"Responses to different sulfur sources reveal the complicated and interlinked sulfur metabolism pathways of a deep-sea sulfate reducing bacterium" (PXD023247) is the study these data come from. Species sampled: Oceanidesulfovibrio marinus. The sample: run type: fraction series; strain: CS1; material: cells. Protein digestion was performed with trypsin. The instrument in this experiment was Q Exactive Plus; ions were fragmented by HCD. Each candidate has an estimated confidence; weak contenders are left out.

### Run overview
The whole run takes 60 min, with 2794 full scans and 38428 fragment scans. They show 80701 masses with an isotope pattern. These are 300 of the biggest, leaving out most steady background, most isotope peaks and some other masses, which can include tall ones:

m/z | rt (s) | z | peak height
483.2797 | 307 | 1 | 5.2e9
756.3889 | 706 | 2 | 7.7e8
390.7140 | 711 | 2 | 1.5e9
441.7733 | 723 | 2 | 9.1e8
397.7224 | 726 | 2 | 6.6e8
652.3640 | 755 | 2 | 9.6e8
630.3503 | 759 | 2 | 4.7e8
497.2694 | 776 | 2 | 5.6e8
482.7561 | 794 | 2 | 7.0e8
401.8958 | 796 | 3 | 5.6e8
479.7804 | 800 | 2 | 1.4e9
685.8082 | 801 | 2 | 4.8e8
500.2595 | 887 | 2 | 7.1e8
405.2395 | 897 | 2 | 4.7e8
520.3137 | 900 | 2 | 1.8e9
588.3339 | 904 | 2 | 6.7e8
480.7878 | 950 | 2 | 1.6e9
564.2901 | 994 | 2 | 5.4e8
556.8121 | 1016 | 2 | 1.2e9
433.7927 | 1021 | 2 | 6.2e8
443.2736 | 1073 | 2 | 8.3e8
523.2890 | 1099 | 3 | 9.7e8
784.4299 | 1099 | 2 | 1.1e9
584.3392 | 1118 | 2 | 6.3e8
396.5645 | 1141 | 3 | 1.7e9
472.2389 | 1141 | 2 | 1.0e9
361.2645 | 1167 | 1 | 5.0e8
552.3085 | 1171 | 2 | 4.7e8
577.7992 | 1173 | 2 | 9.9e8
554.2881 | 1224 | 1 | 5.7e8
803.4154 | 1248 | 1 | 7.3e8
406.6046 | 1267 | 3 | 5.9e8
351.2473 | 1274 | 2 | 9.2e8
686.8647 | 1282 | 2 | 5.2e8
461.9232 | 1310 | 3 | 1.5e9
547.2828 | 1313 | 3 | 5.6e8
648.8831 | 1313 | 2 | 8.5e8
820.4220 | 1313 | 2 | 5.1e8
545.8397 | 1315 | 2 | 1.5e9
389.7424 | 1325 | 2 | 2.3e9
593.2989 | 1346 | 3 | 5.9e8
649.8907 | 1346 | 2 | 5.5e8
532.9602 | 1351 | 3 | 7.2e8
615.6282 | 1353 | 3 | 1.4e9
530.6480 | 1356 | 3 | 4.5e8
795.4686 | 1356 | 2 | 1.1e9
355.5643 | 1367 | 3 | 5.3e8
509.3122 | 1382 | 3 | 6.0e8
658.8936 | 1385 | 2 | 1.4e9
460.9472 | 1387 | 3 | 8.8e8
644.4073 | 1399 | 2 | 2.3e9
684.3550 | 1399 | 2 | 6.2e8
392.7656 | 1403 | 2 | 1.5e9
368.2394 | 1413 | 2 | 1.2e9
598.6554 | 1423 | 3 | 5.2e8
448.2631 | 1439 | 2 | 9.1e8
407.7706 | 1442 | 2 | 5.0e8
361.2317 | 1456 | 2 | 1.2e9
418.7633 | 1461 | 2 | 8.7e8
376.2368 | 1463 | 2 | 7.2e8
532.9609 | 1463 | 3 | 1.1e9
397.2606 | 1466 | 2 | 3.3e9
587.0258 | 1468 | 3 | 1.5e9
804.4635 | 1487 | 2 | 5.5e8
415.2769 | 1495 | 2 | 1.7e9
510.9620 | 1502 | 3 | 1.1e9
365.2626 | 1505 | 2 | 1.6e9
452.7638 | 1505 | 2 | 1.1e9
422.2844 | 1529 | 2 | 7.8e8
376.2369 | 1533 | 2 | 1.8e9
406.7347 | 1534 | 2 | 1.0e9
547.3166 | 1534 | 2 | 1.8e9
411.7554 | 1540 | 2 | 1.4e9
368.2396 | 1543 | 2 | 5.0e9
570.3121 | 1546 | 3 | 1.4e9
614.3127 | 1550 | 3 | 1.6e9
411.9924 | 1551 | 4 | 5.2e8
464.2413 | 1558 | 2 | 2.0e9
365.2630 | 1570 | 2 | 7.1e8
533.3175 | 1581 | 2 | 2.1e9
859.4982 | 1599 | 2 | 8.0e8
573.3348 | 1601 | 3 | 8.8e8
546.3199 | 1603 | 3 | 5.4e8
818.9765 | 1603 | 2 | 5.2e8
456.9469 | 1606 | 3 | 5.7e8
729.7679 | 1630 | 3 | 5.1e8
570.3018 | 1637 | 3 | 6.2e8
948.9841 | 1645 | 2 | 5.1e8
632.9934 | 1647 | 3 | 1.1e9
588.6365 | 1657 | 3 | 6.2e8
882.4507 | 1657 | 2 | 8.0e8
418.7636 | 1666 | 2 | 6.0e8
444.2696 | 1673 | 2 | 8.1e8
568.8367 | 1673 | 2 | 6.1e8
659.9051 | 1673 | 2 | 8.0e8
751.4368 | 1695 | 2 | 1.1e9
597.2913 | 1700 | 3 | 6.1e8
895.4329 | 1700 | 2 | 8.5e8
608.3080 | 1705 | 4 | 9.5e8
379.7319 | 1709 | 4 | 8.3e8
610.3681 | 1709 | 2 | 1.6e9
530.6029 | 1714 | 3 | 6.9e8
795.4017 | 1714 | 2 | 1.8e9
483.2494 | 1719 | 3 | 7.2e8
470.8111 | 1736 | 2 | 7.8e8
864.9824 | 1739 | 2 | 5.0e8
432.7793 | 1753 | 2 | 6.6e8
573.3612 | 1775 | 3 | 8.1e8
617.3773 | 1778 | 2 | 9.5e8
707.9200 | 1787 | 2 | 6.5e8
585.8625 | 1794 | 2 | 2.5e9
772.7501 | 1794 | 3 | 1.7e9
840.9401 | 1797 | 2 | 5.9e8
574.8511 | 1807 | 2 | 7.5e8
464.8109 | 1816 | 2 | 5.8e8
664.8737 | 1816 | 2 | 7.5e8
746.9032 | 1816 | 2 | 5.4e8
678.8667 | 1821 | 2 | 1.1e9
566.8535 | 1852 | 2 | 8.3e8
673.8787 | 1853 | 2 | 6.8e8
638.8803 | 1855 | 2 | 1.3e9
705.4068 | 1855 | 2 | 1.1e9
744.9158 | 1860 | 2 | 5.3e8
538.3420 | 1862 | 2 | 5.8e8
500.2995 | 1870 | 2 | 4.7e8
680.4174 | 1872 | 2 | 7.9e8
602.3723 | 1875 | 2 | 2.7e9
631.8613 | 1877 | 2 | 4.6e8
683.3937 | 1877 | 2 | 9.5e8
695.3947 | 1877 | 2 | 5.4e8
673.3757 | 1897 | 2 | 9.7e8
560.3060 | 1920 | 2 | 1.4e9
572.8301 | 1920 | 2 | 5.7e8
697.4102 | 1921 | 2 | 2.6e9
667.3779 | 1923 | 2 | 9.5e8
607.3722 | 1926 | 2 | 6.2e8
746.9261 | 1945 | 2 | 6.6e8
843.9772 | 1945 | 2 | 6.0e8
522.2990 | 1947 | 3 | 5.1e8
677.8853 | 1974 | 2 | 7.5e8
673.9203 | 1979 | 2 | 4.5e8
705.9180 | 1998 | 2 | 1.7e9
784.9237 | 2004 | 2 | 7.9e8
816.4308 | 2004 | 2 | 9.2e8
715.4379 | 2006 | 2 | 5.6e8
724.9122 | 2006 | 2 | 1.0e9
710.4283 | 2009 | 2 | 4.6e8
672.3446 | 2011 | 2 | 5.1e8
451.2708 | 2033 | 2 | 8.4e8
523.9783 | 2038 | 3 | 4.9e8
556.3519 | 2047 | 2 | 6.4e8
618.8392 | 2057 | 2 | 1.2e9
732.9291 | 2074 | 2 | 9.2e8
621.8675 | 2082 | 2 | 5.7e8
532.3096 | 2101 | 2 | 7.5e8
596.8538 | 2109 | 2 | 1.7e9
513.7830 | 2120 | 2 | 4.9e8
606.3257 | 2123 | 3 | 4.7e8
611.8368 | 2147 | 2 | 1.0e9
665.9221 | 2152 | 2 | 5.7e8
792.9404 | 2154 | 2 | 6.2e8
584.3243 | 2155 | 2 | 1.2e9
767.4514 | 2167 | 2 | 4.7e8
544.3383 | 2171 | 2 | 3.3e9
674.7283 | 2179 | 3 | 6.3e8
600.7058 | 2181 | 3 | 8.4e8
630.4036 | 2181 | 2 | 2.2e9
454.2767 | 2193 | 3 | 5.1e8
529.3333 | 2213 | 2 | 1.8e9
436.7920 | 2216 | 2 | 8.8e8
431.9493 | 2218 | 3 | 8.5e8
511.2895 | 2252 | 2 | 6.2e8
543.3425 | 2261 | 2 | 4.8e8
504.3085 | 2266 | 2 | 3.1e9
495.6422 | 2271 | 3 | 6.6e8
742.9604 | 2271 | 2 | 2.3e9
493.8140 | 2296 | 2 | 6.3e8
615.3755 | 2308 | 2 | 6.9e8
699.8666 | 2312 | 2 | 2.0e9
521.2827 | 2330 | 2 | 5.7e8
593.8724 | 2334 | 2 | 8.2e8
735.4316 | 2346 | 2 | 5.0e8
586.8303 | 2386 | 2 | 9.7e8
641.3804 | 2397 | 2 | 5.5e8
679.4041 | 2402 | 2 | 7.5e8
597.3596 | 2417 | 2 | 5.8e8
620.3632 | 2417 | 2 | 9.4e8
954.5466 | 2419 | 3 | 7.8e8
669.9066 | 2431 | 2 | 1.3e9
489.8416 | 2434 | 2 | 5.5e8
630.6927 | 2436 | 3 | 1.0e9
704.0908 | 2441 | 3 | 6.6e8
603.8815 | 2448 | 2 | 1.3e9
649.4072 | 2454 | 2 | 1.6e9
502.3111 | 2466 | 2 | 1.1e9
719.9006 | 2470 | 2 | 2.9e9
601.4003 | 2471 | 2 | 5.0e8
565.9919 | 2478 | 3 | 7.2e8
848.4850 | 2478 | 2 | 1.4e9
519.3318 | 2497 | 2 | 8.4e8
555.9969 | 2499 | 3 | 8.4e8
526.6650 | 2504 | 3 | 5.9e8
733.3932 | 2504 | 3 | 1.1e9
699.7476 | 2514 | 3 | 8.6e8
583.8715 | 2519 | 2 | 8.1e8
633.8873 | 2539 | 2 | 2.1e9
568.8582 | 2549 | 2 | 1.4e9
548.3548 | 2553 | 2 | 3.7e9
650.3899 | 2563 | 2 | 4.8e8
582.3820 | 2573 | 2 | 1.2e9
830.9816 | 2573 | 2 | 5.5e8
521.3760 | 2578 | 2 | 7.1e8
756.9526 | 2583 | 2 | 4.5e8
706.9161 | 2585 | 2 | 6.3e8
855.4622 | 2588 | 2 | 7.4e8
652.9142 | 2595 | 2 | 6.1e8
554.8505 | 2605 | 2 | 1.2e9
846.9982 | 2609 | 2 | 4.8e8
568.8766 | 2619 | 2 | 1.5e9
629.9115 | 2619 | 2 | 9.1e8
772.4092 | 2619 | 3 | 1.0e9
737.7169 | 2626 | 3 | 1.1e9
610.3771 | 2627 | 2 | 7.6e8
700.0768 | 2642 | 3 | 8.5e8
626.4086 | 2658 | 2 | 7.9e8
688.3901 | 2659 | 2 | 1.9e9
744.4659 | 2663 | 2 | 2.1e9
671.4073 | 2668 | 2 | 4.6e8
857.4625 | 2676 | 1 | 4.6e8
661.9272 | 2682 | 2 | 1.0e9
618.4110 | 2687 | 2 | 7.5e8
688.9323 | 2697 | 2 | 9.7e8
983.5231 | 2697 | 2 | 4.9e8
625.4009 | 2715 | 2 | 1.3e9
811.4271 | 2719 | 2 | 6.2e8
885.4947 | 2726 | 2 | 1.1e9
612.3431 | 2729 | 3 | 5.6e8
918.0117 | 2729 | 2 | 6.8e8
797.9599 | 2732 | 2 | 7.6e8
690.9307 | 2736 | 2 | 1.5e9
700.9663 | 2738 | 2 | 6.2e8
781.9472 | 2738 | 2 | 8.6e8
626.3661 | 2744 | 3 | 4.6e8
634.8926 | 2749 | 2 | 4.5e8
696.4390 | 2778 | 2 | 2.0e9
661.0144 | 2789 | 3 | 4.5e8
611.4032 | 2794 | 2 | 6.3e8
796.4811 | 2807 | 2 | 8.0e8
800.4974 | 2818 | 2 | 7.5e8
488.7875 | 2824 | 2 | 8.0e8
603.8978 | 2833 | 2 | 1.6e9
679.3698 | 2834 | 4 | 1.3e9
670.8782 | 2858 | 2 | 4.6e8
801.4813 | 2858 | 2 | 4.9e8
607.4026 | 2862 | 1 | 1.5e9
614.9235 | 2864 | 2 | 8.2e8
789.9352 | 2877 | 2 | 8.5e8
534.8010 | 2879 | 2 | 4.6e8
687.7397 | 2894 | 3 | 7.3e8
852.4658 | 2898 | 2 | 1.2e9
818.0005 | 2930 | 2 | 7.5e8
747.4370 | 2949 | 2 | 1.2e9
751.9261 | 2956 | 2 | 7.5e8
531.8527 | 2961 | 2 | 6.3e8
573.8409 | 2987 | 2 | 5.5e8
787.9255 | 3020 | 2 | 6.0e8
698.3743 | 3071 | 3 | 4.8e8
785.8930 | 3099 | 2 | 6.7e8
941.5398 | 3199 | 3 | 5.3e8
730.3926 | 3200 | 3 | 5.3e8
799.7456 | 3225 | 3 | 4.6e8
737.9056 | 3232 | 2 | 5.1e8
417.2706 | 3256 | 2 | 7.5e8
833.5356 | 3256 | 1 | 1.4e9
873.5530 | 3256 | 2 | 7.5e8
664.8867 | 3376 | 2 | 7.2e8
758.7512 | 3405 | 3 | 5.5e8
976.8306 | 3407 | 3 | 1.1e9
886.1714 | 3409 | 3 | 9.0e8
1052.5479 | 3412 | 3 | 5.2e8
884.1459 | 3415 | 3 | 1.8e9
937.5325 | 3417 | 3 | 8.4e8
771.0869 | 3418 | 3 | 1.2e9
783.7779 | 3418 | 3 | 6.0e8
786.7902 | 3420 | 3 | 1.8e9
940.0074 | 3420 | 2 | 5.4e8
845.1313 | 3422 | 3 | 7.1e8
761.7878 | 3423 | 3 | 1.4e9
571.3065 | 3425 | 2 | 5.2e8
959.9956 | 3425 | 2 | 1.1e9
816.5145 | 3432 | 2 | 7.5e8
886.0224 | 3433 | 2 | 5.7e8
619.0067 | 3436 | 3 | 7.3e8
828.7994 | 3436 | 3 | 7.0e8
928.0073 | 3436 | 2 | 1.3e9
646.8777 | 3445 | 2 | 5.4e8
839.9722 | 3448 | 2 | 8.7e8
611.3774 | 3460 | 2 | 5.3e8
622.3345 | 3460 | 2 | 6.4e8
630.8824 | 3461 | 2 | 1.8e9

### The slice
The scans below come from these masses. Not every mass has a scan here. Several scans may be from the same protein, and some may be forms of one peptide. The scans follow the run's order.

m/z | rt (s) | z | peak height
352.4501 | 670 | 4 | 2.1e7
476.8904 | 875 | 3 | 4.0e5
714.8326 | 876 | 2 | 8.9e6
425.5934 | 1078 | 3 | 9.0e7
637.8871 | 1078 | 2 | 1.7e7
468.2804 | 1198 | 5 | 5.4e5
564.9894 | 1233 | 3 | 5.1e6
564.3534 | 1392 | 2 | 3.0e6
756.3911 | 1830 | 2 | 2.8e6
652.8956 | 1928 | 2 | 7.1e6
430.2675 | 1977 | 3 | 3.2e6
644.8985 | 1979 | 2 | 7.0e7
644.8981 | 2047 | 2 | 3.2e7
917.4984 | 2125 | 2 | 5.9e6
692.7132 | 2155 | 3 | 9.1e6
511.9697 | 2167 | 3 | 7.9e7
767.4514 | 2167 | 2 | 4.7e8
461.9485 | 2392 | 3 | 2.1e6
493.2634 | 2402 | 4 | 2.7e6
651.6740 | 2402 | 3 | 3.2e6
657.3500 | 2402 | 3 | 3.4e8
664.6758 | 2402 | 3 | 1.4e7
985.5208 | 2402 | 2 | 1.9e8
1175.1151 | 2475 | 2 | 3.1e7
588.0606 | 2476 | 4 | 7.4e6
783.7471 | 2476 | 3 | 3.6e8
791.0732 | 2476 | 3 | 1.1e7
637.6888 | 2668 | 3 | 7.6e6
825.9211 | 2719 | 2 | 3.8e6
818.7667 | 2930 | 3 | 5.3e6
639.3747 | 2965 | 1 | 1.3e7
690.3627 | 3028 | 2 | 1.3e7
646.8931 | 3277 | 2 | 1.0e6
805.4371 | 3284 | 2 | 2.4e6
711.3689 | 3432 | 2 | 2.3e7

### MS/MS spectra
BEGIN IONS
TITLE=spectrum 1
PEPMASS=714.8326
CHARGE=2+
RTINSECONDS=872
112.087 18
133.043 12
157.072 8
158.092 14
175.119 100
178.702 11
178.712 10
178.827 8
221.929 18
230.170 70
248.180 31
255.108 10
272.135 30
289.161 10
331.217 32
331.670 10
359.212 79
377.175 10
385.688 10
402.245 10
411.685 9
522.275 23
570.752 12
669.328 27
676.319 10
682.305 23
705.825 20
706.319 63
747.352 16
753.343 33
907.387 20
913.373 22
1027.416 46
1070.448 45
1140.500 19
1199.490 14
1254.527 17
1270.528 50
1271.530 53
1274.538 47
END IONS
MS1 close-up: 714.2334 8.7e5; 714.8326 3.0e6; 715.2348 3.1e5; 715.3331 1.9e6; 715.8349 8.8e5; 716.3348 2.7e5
Peptide candidates:
  [TMT6plex]-EYC[Carbamidomethyl]AC[Carbamidomethyl]NINR (high)
Protein: Glucosylglycerol-phosphate synthase (DQK91_06825, A0A6P1ZLR7)
Ions assigned:
  175.12 y1
  289.16 y2
  402.25 y3
  676.32 y5
  747.35 y6
  907.39 y7
  1070.45 y8
  359.21 b1
  522.28 b2
  682.31 b3
  753.34 b4
  913.37 b5
  1027.42 b6
  1140.50 b7
  158.09 y1-NH3
  272.14 y2-NH3
  331.22 a1
  705.83 parent-H2O 2+
  706.32 parent-NH3 2+
  112.09 immonium R-NH3
  133.04 immonium C(cam)
  230.17 tag ion

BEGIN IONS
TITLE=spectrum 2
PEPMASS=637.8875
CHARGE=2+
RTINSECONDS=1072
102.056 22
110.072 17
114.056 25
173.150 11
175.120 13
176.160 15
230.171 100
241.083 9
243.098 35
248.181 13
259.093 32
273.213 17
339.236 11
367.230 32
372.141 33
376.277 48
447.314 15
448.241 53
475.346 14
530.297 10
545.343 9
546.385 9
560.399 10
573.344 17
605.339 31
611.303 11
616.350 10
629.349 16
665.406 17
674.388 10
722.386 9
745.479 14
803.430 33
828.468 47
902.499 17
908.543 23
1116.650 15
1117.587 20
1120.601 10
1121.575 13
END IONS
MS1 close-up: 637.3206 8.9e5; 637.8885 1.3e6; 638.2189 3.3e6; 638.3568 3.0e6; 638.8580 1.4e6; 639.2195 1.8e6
Peptide candidates:
  [TMT6plex]-HYNALAK[TMT6plex] (high)
Protein: Lactate utilization protein (DQK91_10510, A0A6P1ZIQ6)
Ions assigned:
  376.28 y1
  447.31 y2
  560.40 y3
  745.48 y5
  908.54 y6
  367.23 b1
  530.30 b2
  339.24 a1
  110.07 immonium H
  230.17 tag ion

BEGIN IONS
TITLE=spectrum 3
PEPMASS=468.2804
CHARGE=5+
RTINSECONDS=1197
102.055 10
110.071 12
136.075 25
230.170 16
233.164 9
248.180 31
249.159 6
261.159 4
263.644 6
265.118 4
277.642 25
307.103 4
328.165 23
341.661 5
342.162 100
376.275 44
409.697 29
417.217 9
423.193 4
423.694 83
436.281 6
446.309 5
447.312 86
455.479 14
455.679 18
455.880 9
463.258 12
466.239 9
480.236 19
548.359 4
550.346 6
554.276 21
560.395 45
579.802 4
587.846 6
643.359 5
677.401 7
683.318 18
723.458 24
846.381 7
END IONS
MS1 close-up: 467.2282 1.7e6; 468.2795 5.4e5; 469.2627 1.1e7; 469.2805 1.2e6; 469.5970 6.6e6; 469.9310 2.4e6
Peptide candidates:
  [TMT6plex]-ALDNVK[TMT6plex]PHM[Oxidation]EVK[TMT6plex]PR (low)
  [TMT6plex]-RAGK[TMT6plex]RPGAFC[Carbamidomethyl]TTSLK[TMT6plex] (very low)
Another sequence also explains some of the peaks.
Protein: Small ribosomal subunit protein uS7 (rpsG, A0A6P1ZH07), if the peptide is right
Ions assigned (top candidate):
  643.36 b4
  550.35 b6 2+
  455.48 parent-CH4SO 5+
  102.06 immonium E
  110.07 immonium H
  230.17 tag ion
  455.68 parent-CH4SO 5+ M+1
  455.88 parent-CH4SO 5+ M+2

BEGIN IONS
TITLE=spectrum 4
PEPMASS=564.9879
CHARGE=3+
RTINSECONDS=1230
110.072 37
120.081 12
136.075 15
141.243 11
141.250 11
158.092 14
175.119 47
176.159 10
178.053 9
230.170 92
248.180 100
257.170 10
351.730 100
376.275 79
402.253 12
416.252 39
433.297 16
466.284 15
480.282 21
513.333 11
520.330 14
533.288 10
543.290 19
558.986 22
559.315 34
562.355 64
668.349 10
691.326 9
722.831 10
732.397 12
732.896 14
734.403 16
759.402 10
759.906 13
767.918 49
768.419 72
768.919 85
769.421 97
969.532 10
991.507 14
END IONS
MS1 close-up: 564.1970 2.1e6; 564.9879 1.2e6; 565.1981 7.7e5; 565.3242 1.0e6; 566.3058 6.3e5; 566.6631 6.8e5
Peptide candidates:
  [TMT6plex]-K[TMT6plex]DEQGDWK[TMT6plex] (high)
Protein: Glucosylglycerol-phosphate synthase (DQK91_06825, A0A6P1ZLR7)
Ions assigned:
  376.28 y1
  562.36 y2
  734.40 y4
  991.51 y6
  351.73 b2 2+
  416.25 b3 2+
  480.28 b4 2+
  558.99 parent-H2O 3+
  559.32 parent-NH3 3+
  230.17 tag ion

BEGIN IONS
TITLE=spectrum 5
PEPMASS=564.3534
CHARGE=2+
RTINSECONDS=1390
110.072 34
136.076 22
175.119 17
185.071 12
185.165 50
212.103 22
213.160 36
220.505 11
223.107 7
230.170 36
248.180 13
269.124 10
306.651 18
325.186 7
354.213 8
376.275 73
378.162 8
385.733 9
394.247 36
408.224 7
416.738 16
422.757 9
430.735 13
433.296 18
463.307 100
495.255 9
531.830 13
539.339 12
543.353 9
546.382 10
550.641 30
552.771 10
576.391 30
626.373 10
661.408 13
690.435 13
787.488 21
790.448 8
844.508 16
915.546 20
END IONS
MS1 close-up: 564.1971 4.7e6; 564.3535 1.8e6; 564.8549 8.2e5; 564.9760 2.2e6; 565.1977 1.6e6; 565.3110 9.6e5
Peptide candidates:
  IVAGPNLSK[TMT6plex] (high)
Protein: Lactate utilization protein (DQK91_10510, A0A6P1ZIQ6)
Ions assigned:
  376.28 y1
  463.31 y2
  576.39 y3
  690.44 y4
  787.49 y5
  394.25 y5 2+
  844.51 y6
  422.76 y6 2+
  915.55 y7
  213.16 b2
  385.73 y5-NH3 2+
  185.17 a2
  212.10 internal-PN
  269.12 internal-GPN
  325.19 internal-PNL
  230.17 tag ion

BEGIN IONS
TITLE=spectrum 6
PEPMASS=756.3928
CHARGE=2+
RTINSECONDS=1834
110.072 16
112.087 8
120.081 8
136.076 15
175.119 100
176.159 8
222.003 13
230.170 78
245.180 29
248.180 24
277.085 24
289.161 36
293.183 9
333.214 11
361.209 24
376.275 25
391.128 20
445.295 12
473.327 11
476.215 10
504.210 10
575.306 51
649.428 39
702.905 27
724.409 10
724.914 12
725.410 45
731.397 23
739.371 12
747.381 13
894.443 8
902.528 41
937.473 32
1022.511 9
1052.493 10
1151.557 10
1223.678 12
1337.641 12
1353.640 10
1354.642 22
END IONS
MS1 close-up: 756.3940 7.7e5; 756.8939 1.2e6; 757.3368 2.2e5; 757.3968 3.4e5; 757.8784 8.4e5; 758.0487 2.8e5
Peptide candidates:
  [TMT6plex]-MVDGVYQVTDR (high)
Protein: Cytochrome ubiquinol oxidase subunit I (E8L03_11605, A0ABX6NFY9)
Ions assigned:
  175.12 y1
  937.47 y8
  1052.49 y9
  1151.56 y10
  361.21 b1
  575.31 b3
  731.40 b5
  894.44 b6
  1022.51 b7
  1337.64 b10
  333.21 a1
  747.38 parent-H2O 2+
  112.09 immonium R-NH3
  136.08 immonium Y
  230.17 tag ion

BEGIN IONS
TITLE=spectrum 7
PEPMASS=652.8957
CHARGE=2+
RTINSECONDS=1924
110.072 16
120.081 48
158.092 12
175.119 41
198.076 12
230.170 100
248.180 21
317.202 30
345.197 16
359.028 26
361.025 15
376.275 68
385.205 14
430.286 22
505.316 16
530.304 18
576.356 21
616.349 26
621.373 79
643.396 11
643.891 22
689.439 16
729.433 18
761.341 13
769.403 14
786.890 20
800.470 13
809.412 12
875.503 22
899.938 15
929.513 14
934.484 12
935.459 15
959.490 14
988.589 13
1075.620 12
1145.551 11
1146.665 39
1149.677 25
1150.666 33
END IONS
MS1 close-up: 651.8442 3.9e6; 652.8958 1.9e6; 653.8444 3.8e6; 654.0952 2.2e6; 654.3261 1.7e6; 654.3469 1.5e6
Peptide candidates:
  [TMT6plex]-SLGELAEK[TMT6plex] (high)
Protein: Small ribosomal subunit protein uS7 (rpsG, A0A6P1ZH07)
Ions assigned:
  376.28 y1
  505.32 y2
  576.36 y3
  689.44 y4
  875.50 y6
  988.59 y7
  317.20 b1
  430.29 b2
  616.35 b4
  729.43 b5
  800.47 b6
  929.51 b7
  643.89 parent-H2O 2+
  230.17 tag ion

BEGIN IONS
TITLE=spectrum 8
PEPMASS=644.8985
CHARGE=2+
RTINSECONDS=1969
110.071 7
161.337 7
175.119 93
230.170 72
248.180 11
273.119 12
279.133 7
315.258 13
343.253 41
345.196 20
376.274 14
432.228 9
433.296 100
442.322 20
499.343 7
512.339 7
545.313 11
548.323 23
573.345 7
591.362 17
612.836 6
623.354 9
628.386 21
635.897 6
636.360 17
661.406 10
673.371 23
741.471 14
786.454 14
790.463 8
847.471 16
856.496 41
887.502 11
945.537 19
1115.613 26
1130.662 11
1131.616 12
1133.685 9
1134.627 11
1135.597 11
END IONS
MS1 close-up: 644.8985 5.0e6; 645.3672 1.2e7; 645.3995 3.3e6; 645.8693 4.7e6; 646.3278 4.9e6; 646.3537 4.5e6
Peptide candidates:
  [TMT6plex]-LVGEIN[Deamidated]GK[TMT6plex] (high)
Protein: Glucosylglycerol-phosphate synthase (DQK91_06825, A0A6P1ZLR7)
Ions assigned:
  376.27 y1
  433.30 y2
  548.32 y3
  661.41 y4
  847.47 y6
  343.25 b1
  442.32 b2
  499.34 b3
  628.39 b4
  741.47 b5
  856.50 b6
  315.26 a1
  635.90 parent-H2O 2+
  230.17 tag ion

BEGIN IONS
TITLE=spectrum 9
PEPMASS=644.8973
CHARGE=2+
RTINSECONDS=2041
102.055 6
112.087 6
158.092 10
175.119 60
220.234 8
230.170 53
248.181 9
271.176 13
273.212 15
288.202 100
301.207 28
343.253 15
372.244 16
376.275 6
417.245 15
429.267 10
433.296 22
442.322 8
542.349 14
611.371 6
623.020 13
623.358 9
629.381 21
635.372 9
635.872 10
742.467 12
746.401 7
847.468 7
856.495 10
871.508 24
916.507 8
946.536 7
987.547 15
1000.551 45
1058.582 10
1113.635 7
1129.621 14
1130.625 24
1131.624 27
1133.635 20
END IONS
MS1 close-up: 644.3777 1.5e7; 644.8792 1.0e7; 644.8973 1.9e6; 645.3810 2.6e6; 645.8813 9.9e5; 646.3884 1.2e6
Same precursor as scan 8. Shared peaks include that scan's b1, b2, b6, y1, y2 and y6.
Peptide candidates:
  [TMT6plex]-LVGEIN[Deamidated]GK[TMT6plex] (low)
Protein: Glucosylglycerol-phosphate synthase (DQK91_06825, A0A6P1ZLR7), if the peptide is right
Ions assigned:
  376.28 y1
  433.30 y2
  847.47 y6
  946.54 y7
  343.25 b1
  442.32 b2
  856.50 b6
  102.06 immonium E
  230.17 tag ion

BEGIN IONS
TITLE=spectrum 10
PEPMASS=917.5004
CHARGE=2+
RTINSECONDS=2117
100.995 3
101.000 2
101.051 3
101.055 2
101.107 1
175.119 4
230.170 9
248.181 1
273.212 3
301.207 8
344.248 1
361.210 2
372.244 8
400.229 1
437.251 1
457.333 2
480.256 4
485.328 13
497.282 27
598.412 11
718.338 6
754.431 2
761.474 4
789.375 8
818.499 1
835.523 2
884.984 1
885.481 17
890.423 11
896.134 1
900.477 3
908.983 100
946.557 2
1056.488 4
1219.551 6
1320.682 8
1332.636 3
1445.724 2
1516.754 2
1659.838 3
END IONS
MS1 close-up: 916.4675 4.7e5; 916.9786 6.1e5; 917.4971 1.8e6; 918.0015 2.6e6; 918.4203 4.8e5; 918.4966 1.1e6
Peptide candidates: unassigned

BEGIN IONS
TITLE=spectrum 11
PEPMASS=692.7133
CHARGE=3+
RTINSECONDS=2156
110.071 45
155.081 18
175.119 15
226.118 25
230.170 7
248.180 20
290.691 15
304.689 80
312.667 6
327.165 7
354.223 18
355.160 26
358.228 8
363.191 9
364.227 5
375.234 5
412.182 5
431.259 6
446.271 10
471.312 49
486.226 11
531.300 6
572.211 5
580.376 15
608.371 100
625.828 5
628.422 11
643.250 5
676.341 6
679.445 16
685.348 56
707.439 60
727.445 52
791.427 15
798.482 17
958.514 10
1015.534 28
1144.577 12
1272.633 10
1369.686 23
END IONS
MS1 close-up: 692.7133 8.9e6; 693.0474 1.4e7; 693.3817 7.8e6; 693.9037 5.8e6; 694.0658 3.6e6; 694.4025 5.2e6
Peptide candidates:
  [TMT6plex]-GALHVPGAEGC[Carbamidomethyl]APAIASLR (high)
Protein: Cysteine hydrolase (E8L03_18385, A0ABX6NL61)
Ions assigned:
  175.12 y1
  375.23 y3
  446.27 y4
  727.45 y7
  364.23 y7 2+
  798.48 y8
  958.51 y9
  1015.53 y10
  1144.58 y11
  1272.63 y13
  1369.69 y14
  685.35 y14 2+
  358.23 b2
  471.31 b3
  608.37 b4
  304.69 b4 2+
  707.44 b5
  354.22 b5 2+
  431.26 b7 2+
  531.30 b9 2+
  676.34 y14-H2O 2+
  580.38 a4
  679.45 a5
  155.08 internal-PG
  226.12 internal-PGA
  355.16 internal-PGAE
  412.18 internal-PGAEG
  572.21 internal-PGAEGC[Carbamidomethyl]
  110.07 immonium H
  230.17 tag ion

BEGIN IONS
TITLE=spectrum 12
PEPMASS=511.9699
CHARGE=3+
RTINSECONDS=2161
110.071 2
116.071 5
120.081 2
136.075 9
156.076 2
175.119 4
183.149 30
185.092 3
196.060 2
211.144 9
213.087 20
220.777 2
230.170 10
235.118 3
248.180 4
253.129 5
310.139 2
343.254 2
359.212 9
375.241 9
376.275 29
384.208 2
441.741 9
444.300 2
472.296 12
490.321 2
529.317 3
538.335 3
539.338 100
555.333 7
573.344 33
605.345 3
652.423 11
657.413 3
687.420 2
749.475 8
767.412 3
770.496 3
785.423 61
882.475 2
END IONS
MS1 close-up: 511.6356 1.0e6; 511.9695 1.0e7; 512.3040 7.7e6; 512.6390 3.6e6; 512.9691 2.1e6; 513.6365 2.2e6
Peptide candidates:
  [TMT6plex]-EITPDPIYK[TMT6plex] (high)
Protein: Small ribosomal subunit protein uS7 (rpsG, A0A6P1ZH07)
Ions assigned:
  376.28 y1
  539.34 y2
  652.42 y3
  749.48 y4
  375.24 y4 2+
  359.21 b1
  472.30 b2
  573.34 b3
  785.42 b5
  882.48 b6
  555.33 b3-H2O
  767.41 b5-H2O
  444.30 a2
  183.15 internal-PI-CO
  185.09 internal-PD-CO
  211.14 internal-PI
  213.09 internal-PD
  310.14 internal-PDP
  136.08 immonium Y
  230.17 tag ion

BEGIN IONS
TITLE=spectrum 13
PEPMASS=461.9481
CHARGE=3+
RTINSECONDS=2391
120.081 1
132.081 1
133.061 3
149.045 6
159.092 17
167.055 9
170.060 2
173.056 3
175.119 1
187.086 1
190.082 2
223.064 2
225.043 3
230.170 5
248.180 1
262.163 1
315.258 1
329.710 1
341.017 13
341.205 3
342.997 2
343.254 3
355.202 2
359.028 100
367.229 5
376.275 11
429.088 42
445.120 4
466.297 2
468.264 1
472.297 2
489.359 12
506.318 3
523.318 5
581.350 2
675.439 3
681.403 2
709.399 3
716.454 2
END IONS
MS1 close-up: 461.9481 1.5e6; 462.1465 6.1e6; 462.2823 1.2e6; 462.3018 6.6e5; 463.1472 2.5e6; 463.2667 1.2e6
Peptide candidates:
  [TMT6plex]-HVGWWLK[TMT6plex] (high)
Protein: Glucosylglycerol-phosphate synthase (DQK91_06825, A0A6P1ZLR7)
Ions assigned:
  376.28 y1
  489.36 y2
  675.44 y3
  367.23 b1
  466.30 b2
  523.32 b3
  262.16 b3 2+
  709.40 b4
  355.20 b4 2+
  329.71 y3-NH3 2+
  681.40 a4
  159.09 immonium W
  230.17 tag ion

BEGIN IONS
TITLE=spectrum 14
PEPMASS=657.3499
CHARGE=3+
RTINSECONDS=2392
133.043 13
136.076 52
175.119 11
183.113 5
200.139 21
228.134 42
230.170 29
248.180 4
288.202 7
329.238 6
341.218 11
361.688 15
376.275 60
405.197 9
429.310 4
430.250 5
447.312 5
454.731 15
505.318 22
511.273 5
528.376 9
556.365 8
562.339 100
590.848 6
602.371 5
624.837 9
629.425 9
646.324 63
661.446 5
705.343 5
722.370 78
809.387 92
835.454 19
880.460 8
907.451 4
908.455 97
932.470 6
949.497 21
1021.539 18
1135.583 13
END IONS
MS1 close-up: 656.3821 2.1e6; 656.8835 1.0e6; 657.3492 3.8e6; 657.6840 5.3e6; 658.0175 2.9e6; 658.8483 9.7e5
Peptide candidates:
  [TMT6plex]-EATDYVINLC[Carbamidomethyl]GEK[TMT6plex] (high)
Protein: Lactate utilization protein (DQK91_10510, A0A6P1ZIQ6)
Ions assigned:
  376.28 y1
  505.32 y2
  562.34 y3
  722.37 y4
  361.69 y4 2+
  835.45 y5
  949.50 y6
  430.25 b2
  646.32 b4
  809.39 b5
  908.46 b6
  1021.54 b7
  1135.58 b8
  705.34 y4-NH3
  932.47 y6-NH3
  880.46 a6
  200.14 internal-IN-CO
  228.13 internal-IN
  341.22 internal-INL
  133.04 immonium C(cam)
  136.08 immonium Y
  230.17 tag ion

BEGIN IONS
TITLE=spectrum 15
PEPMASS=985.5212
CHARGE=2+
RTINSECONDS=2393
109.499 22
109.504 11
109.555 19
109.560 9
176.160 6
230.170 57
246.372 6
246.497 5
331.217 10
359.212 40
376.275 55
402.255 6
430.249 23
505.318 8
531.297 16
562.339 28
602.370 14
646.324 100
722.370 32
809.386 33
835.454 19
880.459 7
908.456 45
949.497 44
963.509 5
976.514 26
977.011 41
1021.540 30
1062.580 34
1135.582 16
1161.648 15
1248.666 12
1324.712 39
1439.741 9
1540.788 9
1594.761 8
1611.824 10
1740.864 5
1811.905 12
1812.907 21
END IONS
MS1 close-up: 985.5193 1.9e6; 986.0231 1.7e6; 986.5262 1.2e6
Same neutral mass as scan 14, in a different charge state and at about the same time. Shared peaks include that scan's b7, b8, y1, y2, y3, y4, y5 and y6.
Peptide candidates:
  [TMT6plex]-EATDYVINLC[Carbamidomethyl]GEK[TMT6plex] (high)
Protein: Lactate utilization protein (DQK91_10510, A0A6P1ZIQ6)
Ions assigned:
  376.28 y1
  505.32 y2
  562.34 y3
  722.37 y4
  835.45 y5
  949.50 y6
  1062.58 y7
  1161.65 y8
  1324.71 y9
  1439.74 y10
  1540.79 y11
  1611.82 y12
  359.21 b1
  430.25 b2
  531.30 b3
  646.32 b4
  809.39 b5
  908.46 b6
  1021.54 b7
  1135.58 b8
  1248.67 b9
  1594.76 b12
  331.22 a1
  402.26 a2
  880.46 a6
  976.51 parent-H2O 2+
  977.01 parent-NH3 2+
  230.17 tag ion

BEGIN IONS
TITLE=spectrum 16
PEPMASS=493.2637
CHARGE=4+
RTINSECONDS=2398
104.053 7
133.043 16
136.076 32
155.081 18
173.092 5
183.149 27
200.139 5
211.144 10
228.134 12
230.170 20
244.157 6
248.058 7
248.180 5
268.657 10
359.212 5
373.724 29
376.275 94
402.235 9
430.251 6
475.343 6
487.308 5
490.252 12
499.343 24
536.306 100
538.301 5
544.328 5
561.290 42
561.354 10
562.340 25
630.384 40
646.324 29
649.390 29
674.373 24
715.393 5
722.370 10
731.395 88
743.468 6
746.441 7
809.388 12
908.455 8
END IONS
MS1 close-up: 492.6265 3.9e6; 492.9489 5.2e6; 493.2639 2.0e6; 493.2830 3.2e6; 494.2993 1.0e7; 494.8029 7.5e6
The same neutral mass as scan 15, in a different charge state and at about the same time. The peaks in common include scan 15's b1, b2, b4, b5, b6, y1, y3 and y4.
Peptide candidates:
  [TMT6plex]-EATDYVINLC[Carbamidomethyl]GEK[TMT6plex] (high)
Protein: Lactate utilization protein (DQK91_10510, A0A6P1ZIQ6)
Ions assigned:
  376.28 y1
  562.34 y3
  722.37 y4
  359.21 b1
  430.25 b2
  646.32 b4
  809.39 b5
  908.46 b6
  487.31 y2-H2O
  244.16 y2-H2O 2+
  544.33 y3-H2O
  133.04 immonium C(cam)
  136.08 immonium Y
  230.17 tag ion
Probable co-eluting peptide: [TMT6plex]-MEALGPLC[Carbamidomethyl]K[TMT6plex] (3+), giving b2 490.25, y2 536.31, b3 561.29, y3 649.39, b4 674.37, b5 731.40, y4 746.44

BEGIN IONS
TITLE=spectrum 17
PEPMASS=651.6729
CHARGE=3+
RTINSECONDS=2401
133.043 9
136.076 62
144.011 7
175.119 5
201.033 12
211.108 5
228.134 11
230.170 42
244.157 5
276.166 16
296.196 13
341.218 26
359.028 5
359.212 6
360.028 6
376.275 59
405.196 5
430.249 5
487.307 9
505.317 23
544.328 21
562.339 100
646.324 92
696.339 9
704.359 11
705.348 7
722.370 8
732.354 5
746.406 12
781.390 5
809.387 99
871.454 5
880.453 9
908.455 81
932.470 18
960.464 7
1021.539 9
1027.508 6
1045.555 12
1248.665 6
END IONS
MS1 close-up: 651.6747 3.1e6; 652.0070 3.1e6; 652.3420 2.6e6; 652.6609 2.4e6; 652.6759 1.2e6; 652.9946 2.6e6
Against scan 16, this peptide measures about 17.03 Da lighter. The peaks in common include scan 16's b1, b2, b4, b5, b6, y1, y3 and y4.
Peptide candidates:
  [TMT6plex]-EATDYVIN[Ammonia-loss]LC[Carbamidomethyl]GEK[TMT6plex] (medium)
Protein: Lactate utilization protein (DQK91_10510, A0A6P1ZIQ6), if the peptide is right
Ions assigned:
  376.28 y1
  505.32 y2
  562.34 y3
  722.37 y4
  932.47 y6
  1045.56 y7
  359.21 b1
  430.25 b2
  646.32 b4
  809.39 b5
  908.46 b6
  1021.54 b7
  487.31 y2-H2O
  244.16 y2-H2O 2+
  544.33 y3-H2O
  704.36 y4-H2O
  705.35 y4-NH3
  781.39 a5
  211.11 internal-IN[Ammonia-loss]
  133.04 immonium C(cam)
  136.08 immonium Y
  230.17 tag ion

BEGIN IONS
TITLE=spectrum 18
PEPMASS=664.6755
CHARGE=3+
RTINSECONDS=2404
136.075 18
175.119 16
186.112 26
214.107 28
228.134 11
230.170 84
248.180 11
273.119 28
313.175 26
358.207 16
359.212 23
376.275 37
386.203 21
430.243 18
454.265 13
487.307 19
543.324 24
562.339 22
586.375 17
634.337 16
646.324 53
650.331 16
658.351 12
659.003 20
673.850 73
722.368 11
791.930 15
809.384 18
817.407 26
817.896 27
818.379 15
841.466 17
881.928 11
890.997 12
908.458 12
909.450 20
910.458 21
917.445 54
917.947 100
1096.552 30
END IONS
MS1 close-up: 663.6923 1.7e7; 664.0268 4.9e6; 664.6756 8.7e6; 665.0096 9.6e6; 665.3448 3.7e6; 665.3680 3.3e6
Peptide candidates: no reliable match

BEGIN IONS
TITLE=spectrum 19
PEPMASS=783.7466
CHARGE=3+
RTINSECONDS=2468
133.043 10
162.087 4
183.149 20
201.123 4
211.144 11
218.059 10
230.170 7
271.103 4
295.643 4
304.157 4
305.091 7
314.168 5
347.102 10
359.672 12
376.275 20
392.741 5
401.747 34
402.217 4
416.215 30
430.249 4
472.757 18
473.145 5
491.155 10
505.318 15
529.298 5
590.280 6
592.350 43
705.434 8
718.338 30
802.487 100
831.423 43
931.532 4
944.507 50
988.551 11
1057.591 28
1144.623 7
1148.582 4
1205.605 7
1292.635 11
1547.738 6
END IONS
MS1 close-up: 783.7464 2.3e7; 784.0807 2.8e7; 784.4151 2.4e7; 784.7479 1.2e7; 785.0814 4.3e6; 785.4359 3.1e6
Peptide candidates:
  [TMT6plex]-EAC[Carbamidomethyl]QLLISGC[Carbamidomethyl]GEPLSEK[TMT6plex] (high)
Protein: Lactate utilization protein (DQK91_10510, A0A6P1ZIQ6)
Ions assigned:
  376.28 y1
  505.32 y2
  592.35 y3
  705.43 y4
  802.49 y5
  401.75 y5 2+
  931.53 y6
  988.55 y7
  1148.58 y8
  1205.61 y9
  1292.64 y10
  430.25 b2
  590.28 b3
  718.34 b4
  831.42 b5
  944.51 b6
  1057.59 b7
  1144.62 b8
  1547.74 b12
  392.74 y5-H2O 2+
  183.15 internal-PL-CO
  201.12 internal-IS
  211.14 internal-PL
  218.06 internal-GC[Carbamidomethyl]
  305.09 internal-SGC[Carbamidomethyl]
  347.10 internal-C[Carbamidomethyl]GE
  133.04 immonium C(cam)
  230.17 tag ion

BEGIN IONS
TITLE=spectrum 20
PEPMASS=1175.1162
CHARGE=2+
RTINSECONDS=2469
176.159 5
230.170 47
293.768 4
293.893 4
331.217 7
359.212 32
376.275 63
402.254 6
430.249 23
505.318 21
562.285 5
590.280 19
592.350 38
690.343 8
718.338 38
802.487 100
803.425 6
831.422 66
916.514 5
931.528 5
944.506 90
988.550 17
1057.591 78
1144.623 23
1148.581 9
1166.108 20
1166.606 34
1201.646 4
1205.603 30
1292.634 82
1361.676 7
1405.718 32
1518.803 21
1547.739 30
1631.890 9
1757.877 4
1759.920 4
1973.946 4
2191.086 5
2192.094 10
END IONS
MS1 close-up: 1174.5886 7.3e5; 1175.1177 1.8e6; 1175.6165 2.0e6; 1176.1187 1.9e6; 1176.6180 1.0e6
Same neutral mass as scan 19, at another charge and at about the same time. Shared peaks include scan 19's y2, y3, y5, y6, y7, y8, y9 and y10.
Peptide candidates:
  [TMT6plex]-EAC[Carbamidomethyl]QLLISGC[Carbamidomethyl]GEPLSEK[TMT6plex] (high)
Protein: Lactate utilization protein (DQK91_10510, A0A6P1ZIQ6)
Ions assigned:
  376.28 y1
  505.32 y2
  592.35 y3
  802.49 y5
  931.53 y6
  988.55 y7
  1148.58 y8
  1205.60 y9
  1292.63 y10
  1405.72 y11
  1518.80 y12
  1631.89 y13
  359.21 b1
  430.25 b2
  590.28 b3
  718.34 b4
  831.42 b5
  944.51 b6
  1057.59 b7
  1144.62 b8
  1201.65 b9
  1361.68 b10
  1547.74 b12
  1757.88 b14
  1973.95 b16
  331.22 a1
  402.25 a2
  562.29 a3
  690.34 a4
  803.43 a5
  916.51 a6
  1166.11 parent-H2O 2+
  1166.61 parent-NH3 2+
  230.17 tag ion

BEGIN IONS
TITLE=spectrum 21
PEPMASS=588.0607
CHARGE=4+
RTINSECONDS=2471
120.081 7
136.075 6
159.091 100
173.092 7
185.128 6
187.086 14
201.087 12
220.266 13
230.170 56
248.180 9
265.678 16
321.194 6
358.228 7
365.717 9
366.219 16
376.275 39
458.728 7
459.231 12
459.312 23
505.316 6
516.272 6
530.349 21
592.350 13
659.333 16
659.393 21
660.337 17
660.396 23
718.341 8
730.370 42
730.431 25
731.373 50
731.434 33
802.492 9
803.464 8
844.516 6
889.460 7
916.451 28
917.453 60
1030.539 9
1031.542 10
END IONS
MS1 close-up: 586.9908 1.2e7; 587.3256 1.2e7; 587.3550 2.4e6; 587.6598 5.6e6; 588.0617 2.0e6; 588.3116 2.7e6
Same neutral mass as scan 20, at another charge and at about the same time. Shared peaks include that scan's b4, y1, y2, y3 and y5.
Peptide candidates:
  [TMT6plex]-EAC[Carbamidomethyl]QLLISGC[Carbamidomethyl]GEPLSEK[TMT6plex] (fairly high)
Protein: Lactate utilization protein (DQK91_10510, A0A6P1ZIQ6)
Ions assigned:
  376.28 y1
  505.32 y2
  592.35 y3
  802.49 y5
  718.34 b4
  230.17 tag ion

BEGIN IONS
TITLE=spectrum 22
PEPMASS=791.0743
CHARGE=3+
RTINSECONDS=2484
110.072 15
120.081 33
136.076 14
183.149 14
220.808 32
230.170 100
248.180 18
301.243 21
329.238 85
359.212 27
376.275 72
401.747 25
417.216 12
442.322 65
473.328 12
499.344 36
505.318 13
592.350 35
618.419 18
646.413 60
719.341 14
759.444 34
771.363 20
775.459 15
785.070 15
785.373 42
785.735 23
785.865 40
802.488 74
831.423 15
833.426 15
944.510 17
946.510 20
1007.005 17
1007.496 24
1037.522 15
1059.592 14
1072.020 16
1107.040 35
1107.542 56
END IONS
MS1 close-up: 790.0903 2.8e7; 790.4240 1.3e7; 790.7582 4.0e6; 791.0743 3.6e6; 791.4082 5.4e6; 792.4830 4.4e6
Peptide candidates:
  [TMT6plex]-EAC[Carbamidomethyl]QLLISGC[Carbamidomethyl]GEPLSEK[TMT6plex], carrying a sodium ion in place of a proton (+21.982 Da) at an undetermined site (low)
Protein: Lactate utilization protein (DQK91_10510, A0A6P1ZIQ6), if the peptide is right
Ions assigned:
  376.28 y1
  505.32 y2
  592.35 y3
  802.49 y5
  401.75 y5 2+
  1007.01 y16 2+
  359.21 b1
  831.42 b5
  944.51 b6
  785.07 parent-H2O 3+
  230.17 tag ion

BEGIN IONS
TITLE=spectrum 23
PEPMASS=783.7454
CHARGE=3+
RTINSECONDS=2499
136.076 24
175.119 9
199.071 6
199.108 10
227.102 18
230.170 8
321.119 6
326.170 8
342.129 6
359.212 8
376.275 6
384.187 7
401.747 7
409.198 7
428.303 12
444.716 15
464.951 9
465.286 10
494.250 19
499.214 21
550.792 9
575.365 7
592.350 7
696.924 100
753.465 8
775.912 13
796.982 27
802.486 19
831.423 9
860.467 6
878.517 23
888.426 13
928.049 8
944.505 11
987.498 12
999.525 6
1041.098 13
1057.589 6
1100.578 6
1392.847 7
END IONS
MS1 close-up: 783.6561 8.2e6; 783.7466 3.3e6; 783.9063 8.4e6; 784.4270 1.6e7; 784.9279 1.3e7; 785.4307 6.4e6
The same neutral mass as scan 21, at another charge and at about the same time. Recurring here: scan 21's y1, y3 and y5.
Peptide candidates:
  [TMT6plex]-EAC[Carbamidomethyl]QLLISGC[Carbamidomethyl]GEPLSEK[TMT6plex] (fairly high)
Protein: Lactate utilization protein (DQK91_10510, A0A6P1ZIQ6)
Ions assigned:
  376.28 y1
  592.35 y3
  802.49 y5
  401.75 y5 2+
  359.21 b1
  831.42 b5
  944.51 b6
  1057.59 b7
  987.50 y16-NH3 2+
  230.17 tag ion

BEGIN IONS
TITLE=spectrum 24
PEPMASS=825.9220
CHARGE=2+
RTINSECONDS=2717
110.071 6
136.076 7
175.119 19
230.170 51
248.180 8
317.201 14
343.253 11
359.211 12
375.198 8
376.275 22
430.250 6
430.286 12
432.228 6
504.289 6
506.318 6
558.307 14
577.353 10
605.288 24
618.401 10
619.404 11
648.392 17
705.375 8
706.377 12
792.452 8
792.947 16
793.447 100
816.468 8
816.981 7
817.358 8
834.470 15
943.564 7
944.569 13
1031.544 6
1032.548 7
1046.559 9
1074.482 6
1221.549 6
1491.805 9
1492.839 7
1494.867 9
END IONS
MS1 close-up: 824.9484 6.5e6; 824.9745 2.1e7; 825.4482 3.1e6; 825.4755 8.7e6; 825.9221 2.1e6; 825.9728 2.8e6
Peptide candidates:
  [TMT6plex]-SIFAWPDTEAER (high)
Protein: Cytochrome ubiquinol oxidase subunit I (E8L03_11605, A0ABX6NFY9)
Ions assigned:
  175.12 y1
  375.20 y3
  605.29 y5
  1074.48 y9
  1221.55 y10
  317.20 b1
  430.29 b2
  577.35 b3
  648.39 b4
  834.47 b5
  1046.56 b7
  230.17 tag ion

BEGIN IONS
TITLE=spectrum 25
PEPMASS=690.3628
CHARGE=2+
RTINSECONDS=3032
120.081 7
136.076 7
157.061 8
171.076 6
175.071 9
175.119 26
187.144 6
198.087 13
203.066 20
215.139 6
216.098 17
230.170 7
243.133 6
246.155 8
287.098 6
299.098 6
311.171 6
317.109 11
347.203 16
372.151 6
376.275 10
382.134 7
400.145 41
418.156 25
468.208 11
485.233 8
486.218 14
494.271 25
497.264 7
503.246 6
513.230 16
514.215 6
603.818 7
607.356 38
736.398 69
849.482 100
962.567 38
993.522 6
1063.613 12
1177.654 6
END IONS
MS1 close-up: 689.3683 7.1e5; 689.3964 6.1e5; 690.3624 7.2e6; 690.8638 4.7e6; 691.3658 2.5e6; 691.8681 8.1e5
Peptide candidates:
  SDNTLIELFTAR (high)
Protein: Lactate utilization protein (DQK91_10510, A0A6P1ZIQ6)
Ions assigned:
  175.12 y1
  246.16 y2
  347.20 y3
  494.27 y4
  607.36 y5
  736.40 y6
  849.48 y7
  962.57 y8
  1063.61 y9
  1177.65 y10
  203.07 b2
  317.11 b3
  418.16 b4
  299.10 b3-H2O
  400.15 b4-H2O
  513.23 b5-H2O
  514.22 b5-NH3
  175.07 a2
  187.14 internal-TL-CO
  198.09 internal-NT-H2O
  215.14 internal-TL
  216.10 internal-NT
  243.13 internal-IE
  120.08 immonium F

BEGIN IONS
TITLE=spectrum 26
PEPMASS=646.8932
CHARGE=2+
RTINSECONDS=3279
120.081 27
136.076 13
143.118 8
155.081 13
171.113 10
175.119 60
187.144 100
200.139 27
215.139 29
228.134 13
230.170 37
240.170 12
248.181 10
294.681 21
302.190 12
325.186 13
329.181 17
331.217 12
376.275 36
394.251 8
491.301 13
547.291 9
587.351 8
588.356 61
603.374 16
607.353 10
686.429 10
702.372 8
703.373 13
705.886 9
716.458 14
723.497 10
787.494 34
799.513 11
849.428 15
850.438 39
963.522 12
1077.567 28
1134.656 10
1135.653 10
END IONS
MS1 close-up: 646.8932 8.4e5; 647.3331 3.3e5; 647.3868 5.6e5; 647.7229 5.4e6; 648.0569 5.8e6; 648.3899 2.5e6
Relative to scan 25, the neutral mass is about 86.94 Da lighter. Shared peaks include scan 25's y1 and y5. Moved by the same mass: that scan's b4 to 331.22 (b1 here).
Peptide candidates:
  [TMT6plex]-TLIELFTAR (high)
Protein: Lactate utilization protein (DQK91_10510, A0A6P1ZIQ6)
Ions assigned:
  175.12 y1
  607.35 y5
  331.22 b1
  686.43 b4
  799.51 b5
  120.08 immonium F
  230.17 tag ion

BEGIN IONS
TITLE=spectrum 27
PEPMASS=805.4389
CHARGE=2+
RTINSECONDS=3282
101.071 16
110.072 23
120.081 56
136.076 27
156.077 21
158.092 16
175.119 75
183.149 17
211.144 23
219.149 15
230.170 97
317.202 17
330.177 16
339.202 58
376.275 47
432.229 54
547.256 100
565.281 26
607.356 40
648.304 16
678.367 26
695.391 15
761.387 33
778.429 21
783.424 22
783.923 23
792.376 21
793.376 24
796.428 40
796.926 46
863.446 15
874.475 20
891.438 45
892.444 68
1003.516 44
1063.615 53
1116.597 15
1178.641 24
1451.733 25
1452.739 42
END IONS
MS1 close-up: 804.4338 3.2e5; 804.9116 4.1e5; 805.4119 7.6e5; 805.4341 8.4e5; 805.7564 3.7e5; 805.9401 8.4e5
Against scan 25, this peptide measures about 230.15 Da heavier. The peaks in common include scan 25's y1, y5 and y9. Shifted by that mass: that scan's b3 to 547.26, b4 to 648.30.
Peptide candidates:
  [TMT6plex]-SDN[Deamidated]TLIELFTAR (high)
Protein: Lactate utilization protein (DQK91_10510, A0A6P1ZIQ6)
Ions assigned:
  175.12 y1
  607.36 y5
  1063.62 y9
  1178.64 y10
  317.20 b1
  432.23 b2
  547.26 b3
  648.30 b4
  761.39 b5
  874.48 b6
  1003.52 b7
  1116.60 b8
  158.09 y1-NH3
  330.18 y3-NH3
  796.43 parent-H2O 2+
  796.93 parent-NH3 2+
  120.08 immonium F
  230.17 tag ion

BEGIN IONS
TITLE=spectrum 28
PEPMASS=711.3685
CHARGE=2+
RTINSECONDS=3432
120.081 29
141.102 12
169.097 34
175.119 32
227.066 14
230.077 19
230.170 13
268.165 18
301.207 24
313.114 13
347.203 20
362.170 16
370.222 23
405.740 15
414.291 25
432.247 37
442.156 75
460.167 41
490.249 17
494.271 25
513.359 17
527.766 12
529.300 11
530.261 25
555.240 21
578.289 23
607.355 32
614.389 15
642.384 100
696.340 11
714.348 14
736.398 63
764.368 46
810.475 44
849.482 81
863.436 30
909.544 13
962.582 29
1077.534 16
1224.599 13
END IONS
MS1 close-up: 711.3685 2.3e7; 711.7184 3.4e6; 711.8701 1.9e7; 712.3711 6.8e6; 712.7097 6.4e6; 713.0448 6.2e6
Against scan 25, the neutral mass is about 42.01 Da heavier. The peaks in common include scan 25's y1, y3, y4, y5, y6 and y7. Moved by the same mass: that scan's b4 to 460.17.
Peptide candidates:
  [Acetyl]-SDNTLIELFTAR (high)
Protein: Lactate utilization protein (DQK91_10510, A0A6P1ZIQ6)
Ions assigned:
  175.12 y1
  347.20 y3
  494.27 y4
  607.36 y5
  736.40 y6
  849.48 y7
  460.17 b4
  227.07 b2-H2O
  442.16 b4-H2O
  555.24 b5-H2O
  230.08 internal-DN
  120.08 immonium F

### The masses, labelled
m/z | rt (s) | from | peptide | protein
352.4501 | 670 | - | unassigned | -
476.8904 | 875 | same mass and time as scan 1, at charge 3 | [TMT6plex]-EYC[Carbamidomethyl]AC[Carbamidomethyl]NINR | Glucosylglycerol-phosphate synthase (A0A6P1ZLR7)
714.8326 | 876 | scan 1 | [TMT6plex]-EYC[Carbamidomethyl]AC[Carbamidomethyl]NINR | Glucosylglycerol-phosphate synthase (A0A6P1ZLR7)
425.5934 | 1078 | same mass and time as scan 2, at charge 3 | [TMT6plex]-HYNALAK[TMT6plex] | Lactate utilization protein (A0A6P1ZIQ6)
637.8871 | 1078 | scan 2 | [TMT6plex]-HYNALAK[TMT6plex] | Lactate utilization protein (A0A6P1ZIQ6)
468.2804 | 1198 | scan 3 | [TMT6plex]-ALDNVK[TMT6plex]PHM[Oxidation]EVK[TMT6plex]PR (uncertain) | rpsG, if the peptide is right
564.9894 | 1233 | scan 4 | [TMT6plex]-K[TMT6plex]DEQGDWK[TMT6plex] | Glucosylglycerol-phosphate synthase (A0A6P1ZLR7)
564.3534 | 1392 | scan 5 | IVAGPNLSK[TMT6plex] | Lactate utilization protein (A0A6P1ZIQ6)
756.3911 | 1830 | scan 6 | [TMT6plex]-MVDGVYQVTDR | Cytochrome ubiquinol oxidase subunit I (A0ABX6NFY9)
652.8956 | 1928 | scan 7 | [TMT6plex]-SLGELAEK[TMT6plex] | rpsG
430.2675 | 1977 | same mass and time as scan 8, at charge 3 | [TMT6plex]-LVGEIN[Deamidated]GK[TMT6plex] | Glucosylglycerol-phosphate synthase (A0A6P1ZLR7)
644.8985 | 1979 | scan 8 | [TMT6plex]-LVGEIN[Deamidated]GK[TMT6plex] | Glucosylglycerol-phosphate synthase (A0A6P1ZLR7)
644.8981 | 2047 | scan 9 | [TMT6plex]-LVGEIN[Deamidated]GK[TMT6plex] (uncertain) | Glucosylglycerol-phosphate synthase (A0A6P1ZLR7), if the peptide is right
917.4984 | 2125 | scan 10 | unassigned | -
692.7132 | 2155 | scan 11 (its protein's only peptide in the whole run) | [TMT6plex]-GALHVPGAEGC[Carbamidomethyl]APAIASLR | Cysteine hydrolase (A0ABX6NL61) (rests on one peptide)
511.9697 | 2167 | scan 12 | [TMT6plex]-EITPDPIYK[TMT6plex] | rpsG
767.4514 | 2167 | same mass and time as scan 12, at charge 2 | [TMT6plex]-EITPDPIYK[TMT6plex] | rpsG
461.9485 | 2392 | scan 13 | [TMT6plex]-HVGWWLK[TMT6plex] | Glucosylglycerol-phosphate synthase (A0A6P1ZLR7)
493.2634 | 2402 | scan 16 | [TMT6plex]-EATDYVINLC[Carbamidomethyl]GEK[TMT6plex] | Lactate utilization protein (A0A6P1ZIQ6)
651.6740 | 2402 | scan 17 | [TMT6plex]-EATDYVIN[Ammonia-loss]LC[Carbamidomethyl]GEK[TMT6plex] (uncertain) | Lactate utilization protein (A0A6P1ZIQ6), if the peptide is right
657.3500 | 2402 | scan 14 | [TMT6plex]-EATDYVINLC[Carbamidomethyl]GEK[TMT6plex] | Lactate utilization protein (A0A6P1ZIQ6)
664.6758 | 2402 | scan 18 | unassigned | -
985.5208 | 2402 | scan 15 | [TMT6plex]-EATDYVINLC[Carbamidomethyl]GEK[TMT6plex] | Lactate utilization protein (A0A6P1ZIQ6)
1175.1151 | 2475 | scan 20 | [TMT6plex]-EAC[Carbamidomethyl]QLLISGC[Carbamidomethyl]GEPLSEK[TMT6plex] | Lactate utilization protein (A0A6P1ZIQ6)
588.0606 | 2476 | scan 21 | [TMT6plex]-EAC[Carbamidomethyl]QLLISGC[Carbamidomethyl]GEPLSEK[TMT6plex] | Lactate utilization protein (A0A6P1ZIQ6)
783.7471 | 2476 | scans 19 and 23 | [TMT6plex]-EAC[Carbamidomethyl]QLLISGC[Carbamidomethyl]GEPLSEK[TMT6plex] | Lactate utilization protein (A0A6P1ZIQ6)
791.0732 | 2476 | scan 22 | [TMT6plex]-EAC[Carbamidomethyl]QLLISGC[Carbamidomethyl]GEPLSEK[TMT6plex], carrying a sodium ion in place of a proton (+21.982 Da) at an undetermined site (only a guess) | Lactate utilization protein (A0A6P1ZIQ6), if the peptide is right
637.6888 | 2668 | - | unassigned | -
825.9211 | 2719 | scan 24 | [TMT6plex]-SIFAWPDTEAER | Cytochrome ubiquinol oxidase subunit I (A0ABX6NFY9)
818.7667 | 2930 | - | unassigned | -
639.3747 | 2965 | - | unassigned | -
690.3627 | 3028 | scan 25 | SDNTLIELFTAR | Lactate utilization protein (A0A6P1ZIQ6)
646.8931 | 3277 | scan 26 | [TMT6plex]-TLIELFTAR | Lactate utilization protein (A0A6P1ZIQ6)
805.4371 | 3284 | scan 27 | [TMT6plex]-SDN[Deamidated]TLIELFTAR | Lactate utilization protein (A0A6P1ZIQ6)
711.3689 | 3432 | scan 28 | [Acetyl]-SDNTLIELFTAR | Lactate utilization protein (A0A6P1ZIQ6)

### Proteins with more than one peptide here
- Scans 1, 4, 8 and 13: 4 peptides of Glucosylglycerol-phosphate synthase (DQK91_06825, A0A6P1ZLR7). These scans cover residues 19-26, 149-155, 335-342 and 388-396 of its 504 residues. Scan 9 may belong here too.
- Scans 2, 5, 14, 15, 16, 19, 20, 21, 23, 25, 26, 27 and 28: 6 peptides of Lactate utilization protein (DQK91_10510, A0A6P1ZIQ6). These scans cover residues 2-13, 29-58, 70-78 and 80-86 of its 209 residues. Scans 17 and 22 may belong here too.
- Scans 6 and 24: 2 peptides of Cytochrome ubiquinol oxidase subunit I (E8L03_11605, A0ABX6NFY9). These scans cover residues 164-174 and 275-286 of its 461 residues.
- Scans 7 and 12: 2 peptides of Small ribosomal subunit protein uS7 (rpsG, A0A6P1ZH07). These scans cover residues 11-19 and 46-53 of its 156 residues. Scan 3 may belong here too.